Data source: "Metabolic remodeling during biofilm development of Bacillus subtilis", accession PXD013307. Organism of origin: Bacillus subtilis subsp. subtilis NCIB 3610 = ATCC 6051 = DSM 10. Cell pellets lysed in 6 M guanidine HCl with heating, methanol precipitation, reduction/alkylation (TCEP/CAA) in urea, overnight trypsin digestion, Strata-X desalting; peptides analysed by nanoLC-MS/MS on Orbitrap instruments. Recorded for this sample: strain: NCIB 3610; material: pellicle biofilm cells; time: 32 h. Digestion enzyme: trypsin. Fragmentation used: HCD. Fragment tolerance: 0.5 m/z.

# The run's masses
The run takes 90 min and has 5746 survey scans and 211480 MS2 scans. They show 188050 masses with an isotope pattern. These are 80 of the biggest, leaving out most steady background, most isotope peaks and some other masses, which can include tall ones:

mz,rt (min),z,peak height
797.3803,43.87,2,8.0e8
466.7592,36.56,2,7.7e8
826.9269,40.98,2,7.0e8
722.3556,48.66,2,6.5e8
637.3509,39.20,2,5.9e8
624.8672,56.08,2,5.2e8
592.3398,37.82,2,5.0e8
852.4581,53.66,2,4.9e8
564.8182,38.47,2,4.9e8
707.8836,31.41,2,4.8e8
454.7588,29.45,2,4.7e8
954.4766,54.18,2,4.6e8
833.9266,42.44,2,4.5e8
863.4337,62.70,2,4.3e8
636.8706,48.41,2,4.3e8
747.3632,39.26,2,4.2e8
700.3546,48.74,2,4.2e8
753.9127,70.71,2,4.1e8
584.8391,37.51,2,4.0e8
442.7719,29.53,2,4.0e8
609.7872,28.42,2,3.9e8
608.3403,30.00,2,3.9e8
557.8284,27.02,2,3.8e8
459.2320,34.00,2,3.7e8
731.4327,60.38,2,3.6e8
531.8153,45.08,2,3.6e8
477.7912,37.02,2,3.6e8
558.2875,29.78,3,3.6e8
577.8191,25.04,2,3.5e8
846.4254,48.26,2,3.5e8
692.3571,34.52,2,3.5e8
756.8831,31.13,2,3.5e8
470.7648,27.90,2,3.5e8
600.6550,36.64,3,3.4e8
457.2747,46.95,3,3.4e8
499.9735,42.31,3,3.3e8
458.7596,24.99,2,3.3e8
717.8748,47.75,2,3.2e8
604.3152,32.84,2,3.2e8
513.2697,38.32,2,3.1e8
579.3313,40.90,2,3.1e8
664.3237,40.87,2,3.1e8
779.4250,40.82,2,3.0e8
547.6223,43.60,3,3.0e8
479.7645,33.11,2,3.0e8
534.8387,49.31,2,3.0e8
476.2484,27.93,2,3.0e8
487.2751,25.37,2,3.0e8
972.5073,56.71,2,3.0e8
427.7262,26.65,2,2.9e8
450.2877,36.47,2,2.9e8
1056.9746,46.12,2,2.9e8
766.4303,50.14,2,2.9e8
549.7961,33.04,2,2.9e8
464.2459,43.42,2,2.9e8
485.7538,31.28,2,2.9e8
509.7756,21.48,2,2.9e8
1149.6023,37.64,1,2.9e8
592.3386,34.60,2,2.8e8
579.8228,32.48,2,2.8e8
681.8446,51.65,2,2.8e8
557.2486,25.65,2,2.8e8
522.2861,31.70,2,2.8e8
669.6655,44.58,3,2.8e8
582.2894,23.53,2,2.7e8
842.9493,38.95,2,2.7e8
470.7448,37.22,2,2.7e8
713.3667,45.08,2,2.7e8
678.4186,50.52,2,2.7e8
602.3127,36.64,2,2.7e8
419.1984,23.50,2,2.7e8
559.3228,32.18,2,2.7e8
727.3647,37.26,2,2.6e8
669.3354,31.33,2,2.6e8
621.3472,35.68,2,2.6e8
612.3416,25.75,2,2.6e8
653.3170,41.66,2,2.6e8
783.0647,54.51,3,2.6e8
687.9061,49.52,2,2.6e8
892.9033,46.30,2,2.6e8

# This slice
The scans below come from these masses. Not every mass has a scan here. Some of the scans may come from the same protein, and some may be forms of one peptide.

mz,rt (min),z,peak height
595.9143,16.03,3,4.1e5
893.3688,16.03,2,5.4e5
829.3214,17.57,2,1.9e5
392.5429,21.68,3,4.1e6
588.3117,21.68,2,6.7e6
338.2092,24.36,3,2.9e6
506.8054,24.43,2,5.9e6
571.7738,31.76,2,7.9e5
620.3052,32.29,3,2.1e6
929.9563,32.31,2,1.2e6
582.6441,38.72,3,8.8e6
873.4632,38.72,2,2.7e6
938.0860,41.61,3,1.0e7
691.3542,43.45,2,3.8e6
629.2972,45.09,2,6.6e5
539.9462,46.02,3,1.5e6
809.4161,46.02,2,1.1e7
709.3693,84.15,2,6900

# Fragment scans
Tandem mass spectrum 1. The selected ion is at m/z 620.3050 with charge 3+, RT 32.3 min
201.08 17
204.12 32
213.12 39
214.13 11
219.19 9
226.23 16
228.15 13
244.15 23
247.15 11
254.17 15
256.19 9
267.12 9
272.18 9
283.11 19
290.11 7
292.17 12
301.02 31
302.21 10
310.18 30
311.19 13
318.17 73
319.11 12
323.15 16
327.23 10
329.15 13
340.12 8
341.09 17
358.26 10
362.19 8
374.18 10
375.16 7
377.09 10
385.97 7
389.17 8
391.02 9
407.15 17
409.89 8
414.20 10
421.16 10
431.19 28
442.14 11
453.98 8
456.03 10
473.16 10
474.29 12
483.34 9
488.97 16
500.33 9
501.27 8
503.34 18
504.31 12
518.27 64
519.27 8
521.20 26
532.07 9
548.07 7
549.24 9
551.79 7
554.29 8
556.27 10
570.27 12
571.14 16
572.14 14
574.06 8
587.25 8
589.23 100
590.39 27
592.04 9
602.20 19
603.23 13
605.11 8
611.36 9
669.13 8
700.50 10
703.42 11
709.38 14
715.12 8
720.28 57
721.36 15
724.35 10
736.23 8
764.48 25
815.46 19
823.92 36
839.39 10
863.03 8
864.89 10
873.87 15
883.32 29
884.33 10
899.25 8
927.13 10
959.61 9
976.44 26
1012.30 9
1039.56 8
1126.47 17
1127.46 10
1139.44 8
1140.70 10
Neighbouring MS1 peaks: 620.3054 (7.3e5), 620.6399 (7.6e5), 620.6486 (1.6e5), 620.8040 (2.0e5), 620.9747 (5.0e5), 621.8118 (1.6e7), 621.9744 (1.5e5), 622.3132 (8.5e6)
Rank 1: IVNDKYNEYMASINGK [firm, 99%]
Source protein: Protein YwqH (ywqH, P96720)
What each peak is: 204.12 is y2; 318.17 is y3; 431.19 is y4; 518.27 is y5; 589.23 is y6; 720.28 is y7; 883.32 is y8; 1126.47 is y10; 709.38 is y12++; 823.92 is y14++; 873.87 is y15++; 213.12 is b2; 327.23 is b3; 976.44 is b8; 488.97 is b8++; 1139.44 is b9; 310.18 is b3-NH3; 414.20 is y4-NH3 or a4; 442.14 is b4 or y8++; 570.27 is b5 or b9++; 519.27 is y5 isotope; 590.39 is y6 isotope; 721.36 is y7 isotope; 884.33 is y8 isotope; 1127.46 is y10 isotope

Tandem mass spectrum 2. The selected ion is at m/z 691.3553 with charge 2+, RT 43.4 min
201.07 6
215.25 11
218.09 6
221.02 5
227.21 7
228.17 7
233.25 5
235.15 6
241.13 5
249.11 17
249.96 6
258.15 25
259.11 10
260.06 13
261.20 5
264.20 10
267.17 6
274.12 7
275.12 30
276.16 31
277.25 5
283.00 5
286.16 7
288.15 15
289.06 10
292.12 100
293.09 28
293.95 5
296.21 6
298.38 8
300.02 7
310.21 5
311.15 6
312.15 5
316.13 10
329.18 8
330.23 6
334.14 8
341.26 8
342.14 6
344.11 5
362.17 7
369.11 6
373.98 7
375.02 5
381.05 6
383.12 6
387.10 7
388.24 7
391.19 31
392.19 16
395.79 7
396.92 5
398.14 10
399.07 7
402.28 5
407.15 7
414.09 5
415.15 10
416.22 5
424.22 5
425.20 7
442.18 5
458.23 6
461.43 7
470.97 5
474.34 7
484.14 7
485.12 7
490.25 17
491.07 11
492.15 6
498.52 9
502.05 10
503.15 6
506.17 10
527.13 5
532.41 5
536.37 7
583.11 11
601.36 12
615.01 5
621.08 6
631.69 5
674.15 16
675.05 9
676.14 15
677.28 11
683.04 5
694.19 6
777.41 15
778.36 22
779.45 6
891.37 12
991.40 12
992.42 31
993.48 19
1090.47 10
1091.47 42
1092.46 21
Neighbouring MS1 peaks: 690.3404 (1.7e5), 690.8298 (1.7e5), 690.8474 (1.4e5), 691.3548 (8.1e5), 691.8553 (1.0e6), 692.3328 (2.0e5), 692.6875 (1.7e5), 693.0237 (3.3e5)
Rank 1: YQVTITWVDEK [firm, 99%]
Source protein: Uncharacterized membrane protein YrrS (yrrS, O32031)
What each peak is: 276.16 is y2; 490.25 is y4; 777.41 is y6; 1090.47 is y9; 292.12 is b2; 258.15 is y2-H2O; 274.12 is b2-H2O; 275.12 is b2-NH3; 264.20 is a2; 391.19 is y3 or b3; 991.40 is y8 or b8

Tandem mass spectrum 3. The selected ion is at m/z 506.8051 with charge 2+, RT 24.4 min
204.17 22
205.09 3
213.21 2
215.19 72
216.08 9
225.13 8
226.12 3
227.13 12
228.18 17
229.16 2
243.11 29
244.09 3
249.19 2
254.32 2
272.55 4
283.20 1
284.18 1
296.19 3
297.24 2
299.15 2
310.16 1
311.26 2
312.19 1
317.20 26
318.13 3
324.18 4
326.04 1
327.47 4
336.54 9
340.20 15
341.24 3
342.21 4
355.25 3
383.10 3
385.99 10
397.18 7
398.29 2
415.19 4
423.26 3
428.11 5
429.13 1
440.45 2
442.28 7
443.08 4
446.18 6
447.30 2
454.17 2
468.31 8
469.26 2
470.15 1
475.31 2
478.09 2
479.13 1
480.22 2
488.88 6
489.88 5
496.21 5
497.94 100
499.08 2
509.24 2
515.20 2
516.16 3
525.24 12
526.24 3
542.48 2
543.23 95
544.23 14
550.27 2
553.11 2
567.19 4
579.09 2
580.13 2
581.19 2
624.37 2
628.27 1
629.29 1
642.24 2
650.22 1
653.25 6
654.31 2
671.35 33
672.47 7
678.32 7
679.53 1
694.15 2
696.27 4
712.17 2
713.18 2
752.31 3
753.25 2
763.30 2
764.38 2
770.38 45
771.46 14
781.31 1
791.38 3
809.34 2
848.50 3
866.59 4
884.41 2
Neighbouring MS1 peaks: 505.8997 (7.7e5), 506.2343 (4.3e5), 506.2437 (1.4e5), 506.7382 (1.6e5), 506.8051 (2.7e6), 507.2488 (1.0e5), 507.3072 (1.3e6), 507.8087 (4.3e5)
Rank 1: EIVKPELGK [firm, 99%]
Source protein: Protein YwqH (ywqH, P96720)
What each peak is: 204.17 is y2; 317.20 is y3; 446.18 is y4; 543.23 is y5; 671.35 is y6; 336.54 is y6++; 770.38 is y7; 385.99 is y7++; 243.11 is b2; 342.21 is b3; 696.27 is b6; 525.24 is y5-H2O; 225.13 is b2-H2O; 324.18 is b3-H2O; 550.27 is b5-NH3; 678.32 is b6-H2O; 791.38 is b7-H2O; 848.50 is b8-H2O; 215.19 is a2; 497.94 is p-H2O++; 447.30 is y4 isotope; 544.23 is y5 isotope; 672.47 is y6 isotope; 771.46 is y7 isotope

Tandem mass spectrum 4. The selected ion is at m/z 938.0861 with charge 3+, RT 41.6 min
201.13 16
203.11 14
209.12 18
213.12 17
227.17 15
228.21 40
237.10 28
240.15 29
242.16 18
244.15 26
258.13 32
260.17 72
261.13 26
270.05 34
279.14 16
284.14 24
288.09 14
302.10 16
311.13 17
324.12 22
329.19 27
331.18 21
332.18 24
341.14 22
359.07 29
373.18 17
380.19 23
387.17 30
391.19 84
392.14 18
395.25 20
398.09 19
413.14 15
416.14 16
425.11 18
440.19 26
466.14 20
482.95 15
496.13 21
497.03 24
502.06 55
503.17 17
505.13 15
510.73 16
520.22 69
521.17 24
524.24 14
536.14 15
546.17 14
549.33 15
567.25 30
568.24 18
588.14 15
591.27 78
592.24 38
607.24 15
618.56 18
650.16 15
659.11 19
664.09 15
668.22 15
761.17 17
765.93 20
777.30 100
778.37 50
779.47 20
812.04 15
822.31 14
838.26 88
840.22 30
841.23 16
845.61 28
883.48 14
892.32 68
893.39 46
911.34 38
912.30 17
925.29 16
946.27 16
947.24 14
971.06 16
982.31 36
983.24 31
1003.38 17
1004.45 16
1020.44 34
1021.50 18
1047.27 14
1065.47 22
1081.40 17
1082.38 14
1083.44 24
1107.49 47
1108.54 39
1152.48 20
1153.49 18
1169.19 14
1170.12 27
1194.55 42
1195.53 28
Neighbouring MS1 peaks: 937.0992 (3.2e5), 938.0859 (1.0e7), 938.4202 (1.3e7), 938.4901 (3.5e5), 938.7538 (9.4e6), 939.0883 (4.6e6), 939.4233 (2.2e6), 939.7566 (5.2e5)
Rank 1: AVGTEQTGEHAATYDSSSQDWAEMLK [firm, 99%]
Source protein: Uncharacterized membrane protein YrrS (yrrS, O32031)
What each peak is: 260.17 is y2; 391.19 is y3; 520.22 is y4; 591.27 is y5; 777.30 is y6; 892.32 is y7; 1020.44 is y8; 1107.49 is y9; 1194.55 is y10; 228.21 is b3; 329.19 is b4; 1081.40 is b11; 1152.48 is b12; 242.16 is y2-H2O; 373.18 is y3-H2O; 1003.38 is y8-NH3; 311.13 is b4-H2O; 440.19 is b5-H2O; 392.14 is y3 isotope; 521.17 is y4 isotope; 592.24 is y5 isotope; 778.37 is y6 isotope; 893.39 is y7 isotope; 1021.50 is y8 isotope; 1082.38 is b11 isotope; 1108.54 is y9 isotope; 1153.49 is b12 isotope; 1195.53 is y10 isotope

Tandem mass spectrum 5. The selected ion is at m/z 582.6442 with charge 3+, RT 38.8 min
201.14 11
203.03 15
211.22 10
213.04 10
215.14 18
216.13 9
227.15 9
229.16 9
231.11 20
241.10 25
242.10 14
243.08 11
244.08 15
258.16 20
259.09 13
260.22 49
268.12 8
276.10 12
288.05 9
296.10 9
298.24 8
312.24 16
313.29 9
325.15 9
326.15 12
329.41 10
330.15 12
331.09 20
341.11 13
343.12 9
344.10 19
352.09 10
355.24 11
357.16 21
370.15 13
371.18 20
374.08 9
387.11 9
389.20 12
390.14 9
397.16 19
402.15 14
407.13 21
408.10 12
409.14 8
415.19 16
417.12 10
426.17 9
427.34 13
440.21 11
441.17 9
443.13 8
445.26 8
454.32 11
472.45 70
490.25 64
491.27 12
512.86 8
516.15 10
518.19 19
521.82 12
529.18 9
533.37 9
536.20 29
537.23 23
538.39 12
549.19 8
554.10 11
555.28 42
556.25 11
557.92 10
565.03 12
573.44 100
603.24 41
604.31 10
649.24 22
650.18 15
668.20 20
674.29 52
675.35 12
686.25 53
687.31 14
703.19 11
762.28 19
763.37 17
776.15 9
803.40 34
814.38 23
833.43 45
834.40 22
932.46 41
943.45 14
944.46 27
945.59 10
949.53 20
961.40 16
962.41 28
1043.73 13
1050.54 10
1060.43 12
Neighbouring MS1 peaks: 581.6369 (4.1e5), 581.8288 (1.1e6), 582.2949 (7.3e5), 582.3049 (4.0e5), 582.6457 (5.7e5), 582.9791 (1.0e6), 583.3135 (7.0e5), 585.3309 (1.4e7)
Rank 1: KDIDTLQEEAITEIK [firm, 99%]
Source protein: Protein YwqH (ywqH, P96720)
What each peak is: 260.22 is y2; 389.20 is y3; 490.25 is y4; 603.24 is y5; 674.29 is y6; 803.40 is y7; 402.15 is y7++; 932.46 is y8; 1060.43 is y9; 244.08 is b2; 357.16 is b3; 573.44 is b5; 686.25 is b6; 814.38 is b7; 943.45 is b8; 472.45 is b8++; 555.28 is b5-H2O; 491.27 is y4 isotope; 556.25 is b5-H2O isotope; 604.31 is y5 isotope; 675.35 is y6 isotope; 687.31 is b6 isotope

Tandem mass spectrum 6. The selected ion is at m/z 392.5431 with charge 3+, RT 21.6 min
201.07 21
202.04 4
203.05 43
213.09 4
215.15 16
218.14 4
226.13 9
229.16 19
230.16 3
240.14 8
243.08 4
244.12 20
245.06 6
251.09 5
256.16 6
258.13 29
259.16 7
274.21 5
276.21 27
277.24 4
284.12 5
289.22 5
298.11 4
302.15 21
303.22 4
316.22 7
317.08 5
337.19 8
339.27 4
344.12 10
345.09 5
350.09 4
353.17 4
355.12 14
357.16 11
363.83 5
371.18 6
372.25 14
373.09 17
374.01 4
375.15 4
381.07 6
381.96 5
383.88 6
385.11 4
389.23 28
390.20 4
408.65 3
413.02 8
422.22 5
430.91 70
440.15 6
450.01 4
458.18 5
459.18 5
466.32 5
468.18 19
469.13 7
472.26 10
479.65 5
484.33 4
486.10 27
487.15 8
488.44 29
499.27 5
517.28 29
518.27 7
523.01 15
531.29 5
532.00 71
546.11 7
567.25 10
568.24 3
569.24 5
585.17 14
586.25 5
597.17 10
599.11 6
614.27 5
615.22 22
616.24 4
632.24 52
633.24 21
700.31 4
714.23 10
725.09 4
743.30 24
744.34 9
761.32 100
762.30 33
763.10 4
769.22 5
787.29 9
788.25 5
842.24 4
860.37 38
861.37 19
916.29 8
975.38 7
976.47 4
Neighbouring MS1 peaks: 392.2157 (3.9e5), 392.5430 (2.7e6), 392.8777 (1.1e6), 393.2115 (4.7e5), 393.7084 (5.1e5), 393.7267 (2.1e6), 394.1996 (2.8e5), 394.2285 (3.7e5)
Rank 1: ISDVEDKIEK [firm, 99%]
Source protein: Protein YwqH (ywqH, P96720)
What each peak is: 276.21 is y2; 389.23 is y3; 517.28 is y4; 632.24 is y5; 761.32 is y6; 860.37 is y7; 430.91 is y7++; 975.38 is y8; 488.44 is y8++; 532.00 is y9++; 355.12 is y9+++; 201.07 is b2; 787.29 is b7; 258.13 is y2-H2O; 371.18 is y3-H2O; 499.27 is y4-H2O; 743.30 is y6-H2O; 298.11 is b3-H2O; 372.25 is y6-H2O++ or y3-NH3; 390.20 is y3 isotope; 518.27 is y4 isotope; 633.24 is y5 isotope; 744.34 is y6-H2O isotope; 762.30 is y6 isotope; 788.25 is b7 isotope; 861.37 is y7 isotope; 976.47 is y8 isotope

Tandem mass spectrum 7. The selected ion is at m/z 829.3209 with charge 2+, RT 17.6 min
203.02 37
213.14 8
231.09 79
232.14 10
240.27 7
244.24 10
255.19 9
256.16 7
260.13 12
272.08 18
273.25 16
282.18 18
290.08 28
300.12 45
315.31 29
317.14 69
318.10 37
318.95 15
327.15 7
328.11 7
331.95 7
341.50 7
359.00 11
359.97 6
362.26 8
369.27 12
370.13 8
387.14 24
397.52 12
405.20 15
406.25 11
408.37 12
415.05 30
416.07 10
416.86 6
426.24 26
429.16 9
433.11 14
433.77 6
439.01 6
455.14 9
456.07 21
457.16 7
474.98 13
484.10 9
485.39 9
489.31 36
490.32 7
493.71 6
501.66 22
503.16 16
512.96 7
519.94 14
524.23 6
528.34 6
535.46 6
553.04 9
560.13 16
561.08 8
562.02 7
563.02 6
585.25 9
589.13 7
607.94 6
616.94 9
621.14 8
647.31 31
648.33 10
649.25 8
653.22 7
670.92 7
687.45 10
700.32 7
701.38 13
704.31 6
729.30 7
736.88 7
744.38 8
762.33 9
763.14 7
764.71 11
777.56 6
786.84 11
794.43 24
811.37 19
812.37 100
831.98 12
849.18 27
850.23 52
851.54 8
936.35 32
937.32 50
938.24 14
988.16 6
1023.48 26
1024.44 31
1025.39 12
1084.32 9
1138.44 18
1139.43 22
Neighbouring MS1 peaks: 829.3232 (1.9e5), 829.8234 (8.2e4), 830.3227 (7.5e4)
Rank 1: DDSDSDSSSDSAGDGLK [firm, 99%]
Source protein: Uncharacterized membrane protein YrrS (yrrS, O32031)
What each peak is: 260.13 is y2; 317.14 is y3; 489.31 is y5; 647.31 is y7; 762.33 is y8; 936.35 is y10; 1023.48 is y11; 1138.44 is y12; 670.92 is y14++; 231.09 is b2; 433.11 is b4; 744.38 is y8-H2O; 213.14 is b2-H2O; 300.12 is b3-H2O; 415.05 is b4-H2O; 704.31 is b7-H2O; 203.02 is a2; 290.08 is a3; 405.20 is a4; 416.07 is b4-H2O isotope; 490.32 is y5 isotope; 648.33 is y7 isotope

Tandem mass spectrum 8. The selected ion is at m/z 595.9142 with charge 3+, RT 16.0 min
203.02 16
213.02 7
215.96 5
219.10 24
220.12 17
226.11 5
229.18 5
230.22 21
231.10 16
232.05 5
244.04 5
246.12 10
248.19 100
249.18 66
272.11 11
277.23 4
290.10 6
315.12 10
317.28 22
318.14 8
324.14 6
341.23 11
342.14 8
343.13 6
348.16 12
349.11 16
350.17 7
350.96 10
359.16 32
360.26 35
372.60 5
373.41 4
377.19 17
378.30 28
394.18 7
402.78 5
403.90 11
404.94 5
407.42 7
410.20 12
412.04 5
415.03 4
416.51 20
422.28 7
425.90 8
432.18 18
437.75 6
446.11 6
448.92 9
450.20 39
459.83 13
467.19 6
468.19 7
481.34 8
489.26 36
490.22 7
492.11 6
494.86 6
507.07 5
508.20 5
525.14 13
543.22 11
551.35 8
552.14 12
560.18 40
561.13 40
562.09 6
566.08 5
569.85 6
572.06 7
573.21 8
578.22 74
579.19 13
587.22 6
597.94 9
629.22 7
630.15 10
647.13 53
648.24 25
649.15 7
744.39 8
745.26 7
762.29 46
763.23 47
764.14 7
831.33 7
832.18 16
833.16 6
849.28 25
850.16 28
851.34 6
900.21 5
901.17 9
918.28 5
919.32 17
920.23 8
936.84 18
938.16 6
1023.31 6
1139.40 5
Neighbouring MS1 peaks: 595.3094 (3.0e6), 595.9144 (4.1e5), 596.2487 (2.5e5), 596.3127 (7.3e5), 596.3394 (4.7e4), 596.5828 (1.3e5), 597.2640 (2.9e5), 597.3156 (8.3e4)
Compared with scan 7, the neutral mass is about 128.09 Da heavier. Recurring here: scan 7's y3, y5, y7, y8 and y11. Shifted by that mass: scan 7's b2 to 359.16 (b3 here).
Rank 1: KDDSDSDSSSDSAGDGLK [firm, 99%]
Source protein: Uncharacterized membrane protein YrrS (yrrS, O32031)
What each peak is: 317.28 is y3; 432.18 is y4; 489.26 is y5; 560.18 is y6; 647.13 is y7; 762.29 is y8; 849.28 is y9; 1023.31 is y11; 569.85 is y12++; 244.04 is b2; 359.16 is b3; 446.11 is b4; 763.23 is b7; 850.16 is b8; 1139.40 is b11; 629.22 is y7-H2O; 226.11 is b2-H2O; 543.22 is y6-NH3 or b5-H2O; 630.15 is b6-H2O or y7-NH3; 919.32 is b9-H2O or y10-NH3; 490.22 is y5 isotope; 764.14 is b7 isotope; 851.34 is b8 isotope

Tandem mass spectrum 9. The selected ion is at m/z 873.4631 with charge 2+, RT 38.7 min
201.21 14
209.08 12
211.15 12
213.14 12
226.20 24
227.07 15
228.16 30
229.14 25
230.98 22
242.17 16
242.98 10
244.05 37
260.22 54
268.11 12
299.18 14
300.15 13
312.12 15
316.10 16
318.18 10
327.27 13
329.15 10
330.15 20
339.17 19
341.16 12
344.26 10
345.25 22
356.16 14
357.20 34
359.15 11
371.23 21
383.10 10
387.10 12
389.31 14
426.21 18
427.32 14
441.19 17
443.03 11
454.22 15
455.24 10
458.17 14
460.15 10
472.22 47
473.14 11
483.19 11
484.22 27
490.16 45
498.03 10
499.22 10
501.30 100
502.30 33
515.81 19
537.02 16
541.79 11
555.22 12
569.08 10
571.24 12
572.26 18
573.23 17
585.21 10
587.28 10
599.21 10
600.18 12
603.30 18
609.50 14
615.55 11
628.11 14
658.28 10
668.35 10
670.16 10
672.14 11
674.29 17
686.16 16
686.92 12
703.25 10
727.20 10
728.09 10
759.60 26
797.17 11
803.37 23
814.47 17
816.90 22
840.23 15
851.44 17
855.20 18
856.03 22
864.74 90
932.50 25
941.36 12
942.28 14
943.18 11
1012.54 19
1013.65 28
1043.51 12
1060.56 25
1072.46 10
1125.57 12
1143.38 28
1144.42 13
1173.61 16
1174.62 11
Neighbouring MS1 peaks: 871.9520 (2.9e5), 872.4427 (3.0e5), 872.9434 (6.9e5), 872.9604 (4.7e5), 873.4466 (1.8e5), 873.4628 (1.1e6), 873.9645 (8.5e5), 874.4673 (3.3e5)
The same neutral mass as scan 5, at another charge and at about the same time. The peaks in common include that scan's b7, y2, y3, y4, y5, y7, y8 and y9.
Rank 1: KDIDTLQEEAITEIK [firm, 99%]
Source protein: Protein YwqH (ywqH, P96720)
What each peak is: 260.22 is y2; 389.31 is y3; 490.16 is y4; 603.30 is y5; 803.37 is y7; 932.50 is y8; 1060.56 is y9; 1173.61 is y10; 244.05 is b2; 357.20 is b3; 472.22 is b4; 573.23 is b5; 814.47 is b7; 1072.46 is b9; 242.17 is y2-H2O; 371.23 is y3-H2O; 1043.51 is y9-NH3; 226.20 is b2-H2O; 339.17 is b3-H2O; 454.22 is b4-H2O; 555.22 is b5-H2O; 668.35 is b6-H2O; 1125.57 is b10-H2O; 329.15 is a3; 864.74 is p-H2O++; 473.14 is b4 isotope; 1174.62 is y10 isotope

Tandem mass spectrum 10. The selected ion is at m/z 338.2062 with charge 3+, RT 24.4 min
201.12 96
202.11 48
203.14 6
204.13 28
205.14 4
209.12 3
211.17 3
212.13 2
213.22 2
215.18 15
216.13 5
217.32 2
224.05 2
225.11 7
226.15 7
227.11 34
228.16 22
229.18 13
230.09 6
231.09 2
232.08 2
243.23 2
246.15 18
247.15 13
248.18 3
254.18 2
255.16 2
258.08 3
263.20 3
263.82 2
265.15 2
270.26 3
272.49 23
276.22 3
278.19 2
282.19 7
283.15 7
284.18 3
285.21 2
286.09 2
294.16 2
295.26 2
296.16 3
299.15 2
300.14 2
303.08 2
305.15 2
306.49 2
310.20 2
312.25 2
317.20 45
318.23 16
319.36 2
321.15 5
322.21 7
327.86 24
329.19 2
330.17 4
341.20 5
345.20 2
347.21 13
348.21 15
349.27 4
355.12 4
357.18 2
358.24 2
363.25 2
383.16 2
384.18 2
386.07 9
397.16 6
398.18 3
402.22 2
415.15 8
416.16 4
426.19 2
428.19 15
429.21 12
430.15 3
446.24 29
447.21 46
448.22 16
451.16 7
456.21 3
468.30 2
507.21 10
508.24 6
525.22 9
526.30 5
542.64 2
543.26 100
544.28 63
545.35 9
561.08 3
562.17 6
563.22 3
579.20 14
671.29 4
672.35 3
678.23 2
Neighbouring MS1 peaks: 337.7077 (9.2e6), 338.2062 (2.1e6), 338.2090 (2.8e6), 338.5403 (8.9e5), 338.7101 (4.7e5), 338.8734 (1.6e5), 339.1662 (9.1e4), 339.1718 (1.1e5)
The same neutral mass as scan 3, at another charge and at about the same time. Shared peaks include that scan's y2, y3, y4, y5 and y7++.
Rank 1: EIVKPELGK [good, 95%]
Source protein: Protein YwqH (ywqH, P96720)
What each peak is: 204.13 is y2; 317.20 is y3; 446.24 is y4; 543.26 is y5; 272.49 is y5++; 386.07 is y7++

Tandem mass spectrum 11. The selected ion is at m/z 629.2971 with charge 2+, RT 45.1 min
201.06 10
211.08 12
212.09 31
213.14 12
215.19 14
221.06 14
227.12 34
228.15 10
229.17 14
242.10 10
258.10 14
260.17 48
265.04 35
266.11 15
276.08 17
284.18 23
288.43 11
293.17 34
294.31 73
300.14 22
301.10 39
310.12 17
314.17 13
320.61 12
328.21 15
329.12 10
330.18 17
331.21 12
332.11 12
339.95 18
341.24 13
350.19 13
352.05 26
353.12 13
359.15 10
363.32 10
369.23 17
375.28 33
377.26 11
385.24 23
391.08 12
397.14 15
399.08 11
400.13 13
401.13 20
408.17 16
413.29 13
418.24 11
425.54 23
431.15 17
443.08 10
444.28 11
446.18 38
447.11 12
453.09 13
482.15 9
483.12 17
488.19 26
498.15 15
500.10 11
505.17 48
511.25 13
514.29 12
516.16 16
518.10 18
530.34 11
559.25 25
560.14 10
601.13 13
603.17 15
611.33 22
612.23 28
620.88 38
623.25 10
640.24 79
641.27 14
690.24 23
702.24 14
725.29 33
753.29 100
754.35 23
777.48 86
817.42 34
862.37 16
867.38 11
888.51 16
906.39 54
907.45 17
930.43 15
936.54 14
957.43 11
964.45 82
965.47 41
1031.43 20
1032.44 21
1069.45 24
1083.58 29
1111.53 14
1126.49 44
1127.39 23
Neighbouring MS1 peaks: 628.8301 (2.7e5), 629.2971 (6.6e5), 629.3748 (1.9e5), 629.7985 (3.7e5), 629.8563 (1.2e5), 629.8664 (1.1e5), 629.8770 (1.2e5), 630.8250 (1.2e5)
Rank 1: MGYESMLADIK [firm, 99%]
Source protein: Protein YwqH (ywqH, P96720)
What each peak is: 260.17 is y2; 375.28 is y3; 446.18 is y4; 559.25 is y5; 690.24 is y6; 777.48 is y7; 906.39 is y8; 1069.45 is y9; 1126.49 is y10; 352.05 is b3; 242.10 is y2-H2O; 453.09 is a4; 447.11 is y4 isotope; 560.14 is y5 isotope; 907.45 is y8 isotope; 1127.39 is y10 isotope

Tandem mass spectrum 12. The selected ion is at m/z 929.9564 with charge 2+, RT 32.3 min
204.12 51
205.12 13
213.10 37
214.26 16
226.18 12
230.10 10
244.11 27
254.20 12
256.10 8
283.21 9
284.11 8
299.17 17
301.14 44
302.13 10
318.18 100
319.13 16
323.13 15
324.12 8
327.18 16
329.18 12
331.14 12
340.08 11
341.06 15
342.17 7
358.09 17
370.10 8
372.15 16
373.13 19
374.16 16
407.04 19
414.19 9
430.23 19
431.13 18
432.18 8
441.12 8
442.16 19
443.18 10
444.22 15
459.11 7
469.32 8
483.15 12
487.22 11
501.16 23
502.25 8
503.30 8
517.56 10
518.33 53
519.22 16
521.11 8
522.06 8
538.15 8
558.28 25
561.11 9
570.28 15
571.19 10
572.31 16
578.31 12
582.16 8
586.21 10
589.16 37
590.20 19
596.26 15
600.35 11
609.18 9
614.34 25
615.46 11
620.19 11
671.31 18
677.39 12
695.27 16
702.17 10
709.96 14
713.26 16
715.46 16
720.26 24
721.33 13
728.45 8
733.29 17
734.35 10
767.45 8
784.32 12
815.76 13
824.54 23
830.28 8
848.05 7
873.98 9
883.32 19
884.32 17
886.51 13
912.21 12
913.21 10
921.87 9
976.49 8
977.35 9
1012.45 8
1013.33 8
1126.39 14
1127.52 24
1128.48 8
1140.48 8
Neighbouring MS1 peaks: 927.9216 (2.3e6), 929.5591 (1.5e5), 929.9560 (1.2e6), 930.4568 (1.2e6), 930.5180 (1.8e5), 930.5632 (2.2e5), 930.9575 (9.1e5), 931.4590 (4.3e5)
The same neutral mass as scan 1, at another charge and at about the same time. The peaks in common include scan 1's b8, y2, y3, y5, y6, y7, y8 and y10.
Rank 1: IVNDKYNEYMASINGK [firm, 99%]
Source protein: Protein YwqH (ywqH, P96720)
What each peak is: 204.12 is y2; 318.18 is y3; 518.33 is y5; 589.16 is y6; 720.26 is y7; 883.32 is y8; 1012.45 is y9; 1126.39 is y10; 213.10 is b2; 327.18 is b3; 442.16 is b4; 570.28 is b5; 733.29 is b6; 976.49 is b8; 301.14 is y3-NH3; 501.16 is y5-NH3; 830.28 is b7-NH3; 299.17 is a3; 414.19 is a4 or y4-NH3; 502.25 is y5-NH3 isotope; 519.22 is y5 isotope; 721.33 is y7 isotope; 734.35 is b6 isotope

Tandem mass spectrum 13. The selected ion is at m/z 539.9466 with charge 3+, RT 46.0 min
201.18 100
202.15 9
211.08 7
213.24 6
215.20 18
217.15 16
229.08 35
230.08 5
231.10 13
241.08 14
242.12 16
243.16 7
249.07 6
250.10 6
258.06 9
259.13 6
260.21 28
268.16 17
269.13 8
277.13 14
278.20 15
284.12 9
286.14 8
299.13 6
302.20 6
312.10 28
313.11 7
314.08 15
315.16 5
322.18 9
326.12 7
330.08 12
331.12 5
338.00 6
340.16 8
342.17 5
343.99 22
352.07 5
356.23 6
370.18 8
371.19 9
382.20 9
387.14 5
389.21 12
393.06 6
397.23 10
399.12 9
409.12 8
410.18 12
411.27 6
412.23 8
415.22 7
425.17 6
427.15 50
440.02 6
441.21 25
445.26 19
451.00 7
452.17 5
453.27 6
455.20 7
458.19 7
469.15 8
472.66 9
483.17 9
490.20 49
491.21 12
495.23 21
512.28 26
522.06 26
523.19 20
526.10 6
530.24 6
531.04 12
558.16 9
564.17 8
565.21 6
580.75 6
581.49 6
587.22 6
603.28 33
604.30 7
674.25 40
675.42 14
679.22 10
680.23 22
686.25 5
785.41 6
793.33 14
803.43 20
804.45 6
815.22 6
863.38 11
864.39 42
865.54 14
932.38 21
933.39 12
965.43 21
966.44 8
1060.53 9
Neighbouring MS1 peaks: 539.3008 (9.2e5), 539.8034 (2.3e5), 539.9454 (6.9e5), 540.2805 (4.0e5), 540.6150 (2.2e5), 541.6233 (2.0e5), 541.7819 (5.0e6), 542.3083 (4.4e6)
Against scan 5, this peptide measures about 128.09 Da lighter. Shared peaks include that scan's y2, y3, y4, y5, y6, y7, y8 and y9. Shifted by that mass: scan 5's b3 to 229.08 (b2 here), b5 to 445.26 (b4 here), b6 to 558.16 (b5 here), b7 to 686.25 (b6 here), b8 to 815.22 (b7 here).
Rank 1: DIDTLQEEAITEIK [firm, 99%]
Source protein: Protein YwqH (ywqH, P96720)
What each peak is: 260.21 is y2; 389.21 is y3; 490.20 is y4; 603.28 is y5; 674.25 is y6; 803.43 is y7; 932.38 is y8; 1060.53 is y9; 531.04 is y9++; 587.22 is y10++; 229.08 is b2; 343.99 is b3; 445.26 is b4; 558.16 is b5; 686.25 is b6; 815.22 is b7; 472.66 is b8++; 242.12 is y2-H2O; 371.19 is y3-H2O; 211.08 is b2-H2O; 326.12 is b3-H2O; 427.15 is b4-H2O; 201.18 is a2; 491.21 is y4 isotope; 604.30 is y5 isotope; 675.42 is y6 isotope; 804.45 is y7 isotope; 933.39 is y8 isotope

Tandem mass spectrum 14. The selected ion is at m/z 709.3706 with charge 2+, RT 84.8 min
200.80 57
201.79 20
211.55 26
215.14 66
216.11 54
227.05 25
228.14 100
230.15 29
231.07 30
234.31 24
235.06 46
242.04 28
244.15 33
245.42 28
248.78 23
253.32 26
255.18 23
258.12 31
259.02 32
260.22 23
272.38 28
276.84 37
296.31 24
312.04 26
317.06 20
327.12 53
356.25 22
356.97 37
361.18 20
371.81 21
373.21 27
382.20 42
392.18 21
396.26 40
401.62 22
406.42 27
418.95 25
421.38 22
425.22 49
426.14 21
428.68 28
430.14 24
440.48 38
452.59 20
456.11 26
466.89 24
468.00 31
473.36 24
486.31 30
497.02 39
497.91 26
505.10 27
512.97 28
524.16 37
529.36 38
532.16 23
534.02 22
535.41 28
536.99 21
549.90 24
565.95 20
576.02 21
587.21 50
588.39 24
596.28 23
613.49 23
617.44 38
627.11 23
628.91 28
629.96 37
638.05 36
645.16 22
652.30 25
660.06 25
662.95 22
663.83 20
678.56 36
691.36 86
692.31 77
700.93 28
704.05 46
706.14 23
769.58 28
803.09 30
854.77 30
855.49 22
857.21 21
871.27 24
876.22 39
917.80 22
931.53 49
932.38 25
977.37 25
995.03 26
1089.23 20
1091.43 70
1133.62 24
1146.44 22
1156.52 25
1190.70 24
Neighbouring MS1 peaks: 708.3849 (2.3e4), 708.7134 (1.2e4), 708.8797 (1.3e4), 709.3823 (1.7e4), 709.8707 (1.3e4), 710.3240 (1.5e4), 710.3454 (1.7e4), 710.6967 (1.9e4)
Rank 1: unassigned

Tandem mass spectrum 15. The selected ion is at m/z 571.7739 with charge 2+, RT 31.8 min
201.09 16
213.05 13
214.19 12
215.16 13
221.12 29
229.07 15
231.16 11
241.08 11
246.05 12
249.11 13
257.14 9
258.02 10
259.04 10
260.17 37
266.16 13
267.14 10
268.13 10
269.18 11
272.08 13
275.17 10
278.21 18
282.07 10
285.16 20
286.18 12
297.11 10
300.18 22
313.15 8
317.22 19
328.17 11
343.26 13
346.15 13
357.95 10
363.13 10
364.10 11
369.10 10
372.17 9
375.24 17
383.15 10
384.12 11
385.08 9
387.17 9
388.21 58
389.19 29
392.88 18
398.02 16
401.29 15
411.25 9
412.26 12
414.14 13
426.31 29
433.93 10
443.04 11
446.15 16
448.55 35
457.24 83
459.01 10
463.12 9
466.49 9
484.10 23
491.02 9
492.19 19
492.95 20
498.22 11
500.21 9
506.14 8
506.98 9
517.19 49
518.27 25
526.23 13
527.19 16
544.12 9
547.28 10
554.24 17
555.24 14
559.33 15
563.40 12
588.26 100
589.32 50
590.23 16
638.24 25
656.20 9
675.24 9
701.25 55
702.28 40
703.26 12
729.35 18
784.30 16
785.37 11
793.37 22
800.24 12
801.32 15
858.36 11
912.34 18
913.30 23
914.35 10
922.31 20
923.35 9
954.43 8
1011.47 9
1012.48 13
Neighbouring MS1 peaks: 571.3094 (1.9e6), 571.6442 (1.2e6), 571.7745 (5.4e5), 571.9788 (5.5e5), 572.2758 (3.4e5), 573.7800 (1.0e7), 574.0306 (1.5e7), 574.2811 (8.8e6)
Against scan 11, the neutral mass is about 115.05 Da lighter. Recurring here: scan 11's y2, y3, y4 and y5.
Rank 1: GYESM(+15.99)LADIK [good, 90%]
Source protein: Protein YwqH (ywqH, P96720)
What each peak is: 260.17 is y2; 375.24 is y3; 446.15 is y4; 559.33 is y5; 793.37 is y7; 922.31 is y8; 221.12 is b2; 923.35 is y8 isotope

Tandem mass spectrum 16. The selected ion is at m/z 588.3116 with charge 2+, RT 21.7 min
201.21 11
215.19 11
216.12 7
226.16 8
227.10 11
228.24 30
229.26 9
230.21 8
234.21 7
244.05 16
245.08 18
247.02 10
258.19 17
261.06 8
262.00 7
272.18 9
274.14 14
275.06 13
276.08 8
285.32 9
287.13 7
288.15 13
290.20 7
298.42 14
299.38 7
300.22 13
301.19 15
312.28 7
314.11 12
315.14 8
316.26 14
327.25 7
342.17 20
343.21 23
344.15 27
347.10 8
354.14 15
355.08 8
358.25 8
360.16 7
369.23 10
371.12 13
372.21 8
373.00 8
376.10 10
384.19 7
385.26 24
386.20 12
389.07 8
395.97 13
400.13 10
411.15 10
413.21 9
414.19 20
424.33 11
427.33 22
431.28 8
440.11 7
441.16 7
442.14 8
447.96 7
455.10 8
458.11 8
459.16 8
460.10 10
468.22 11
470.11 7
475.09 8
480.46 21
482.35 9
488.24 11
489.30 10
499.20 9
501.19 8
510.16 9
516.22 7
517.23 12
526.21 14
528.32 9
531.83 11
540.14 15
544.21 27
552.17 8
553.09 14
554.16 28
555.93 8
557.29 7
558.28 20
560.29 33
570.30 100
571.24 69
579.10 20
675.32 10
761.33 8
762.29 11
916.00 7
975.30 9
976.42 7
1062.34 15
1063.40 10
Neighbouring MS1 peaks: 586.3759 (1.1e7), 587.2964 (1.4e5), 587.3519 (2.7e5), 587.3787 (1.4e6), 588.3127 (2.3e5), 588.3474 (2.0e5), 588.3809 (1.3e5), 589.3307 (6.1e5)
Same neutral mass as scan 6, at another charge and at about the same time. Shared peaks include scan 6's b2, y3, y4, y6, y8 and y9++.
Rank 1: ISDVEDKIEK [firm, 99%]
Source protein: Protein YwqH (ywqH, P96720)
What each peak is: 389.07 is y3; 517.23 is y4; 761.33 is y6; 975.30 is y8; 1062.34 is y9; 531.83 is y9++; 201.21 is b2; 316.26 is b3; 544.21 is b5; 526.21 is b5-H2O; 288.15 is a3; 516.22 is a5; 1063.40 is y9 isotope

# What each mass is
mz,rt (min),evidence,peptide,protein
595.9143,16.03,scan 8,KDDSDSDSSSDSAGDGLK,yrrS
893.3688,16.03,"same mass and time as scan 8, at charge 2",KDDSDSDSSSDSAGDGLK,yrrS
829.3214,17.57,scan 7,DDSDSDSSSDSAGDGLK,yrrS
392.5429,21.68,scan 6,ISDVEDKIEK,ywqH
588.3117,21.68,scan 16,ISDVEDKIEK,ywqH
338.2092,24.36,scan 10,EIVKPELGK,ywqH
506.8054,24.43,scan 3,EIVKPELGK,ywqH
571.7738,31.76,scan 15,GYESM(+15.99)LADIK,ywqH
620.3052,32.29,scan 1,IVNDKYNEYMASINGK,ywqH
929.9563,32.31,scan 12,IVNDKYNEYMASINGK,ywqH
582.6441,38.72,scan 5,KDIDTLQEEAITEIK,ywqH
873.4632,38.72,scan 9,KDIDTLQEEAITEIK,ywqH
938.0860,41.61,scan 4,AVGTEQTGEHAATYDSSSQDWAEMLK,yrrS
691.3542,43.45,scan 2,YQVTITWVDEK,yrrS
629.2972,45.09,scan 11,MGYESMLADIK,ywqH
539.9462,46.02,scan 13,DIDTLQEEAITEIK,ywqH
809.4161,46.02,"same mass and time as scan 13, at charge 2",DIDTLQEEAITEIK,ywqH
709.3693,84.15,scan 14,unassigned,-

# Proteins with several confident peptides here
- Scans 1, 3, 5, 6, 9, 10, 11, 12, 13, 15 and 16: 7 peptides of Protein YwqH (ywqH, P96720). These scans cover residues 1-11, 18-27, 33-56 and 80-95 of its 140 residues.
- Scans 2, 4, 7 and 8: 4 peptides of Uncharacterized membrane protein YrrS (yrrS, O32031). These scans cover residues 106-123, 147-172 and 212-222 of its 233 residues.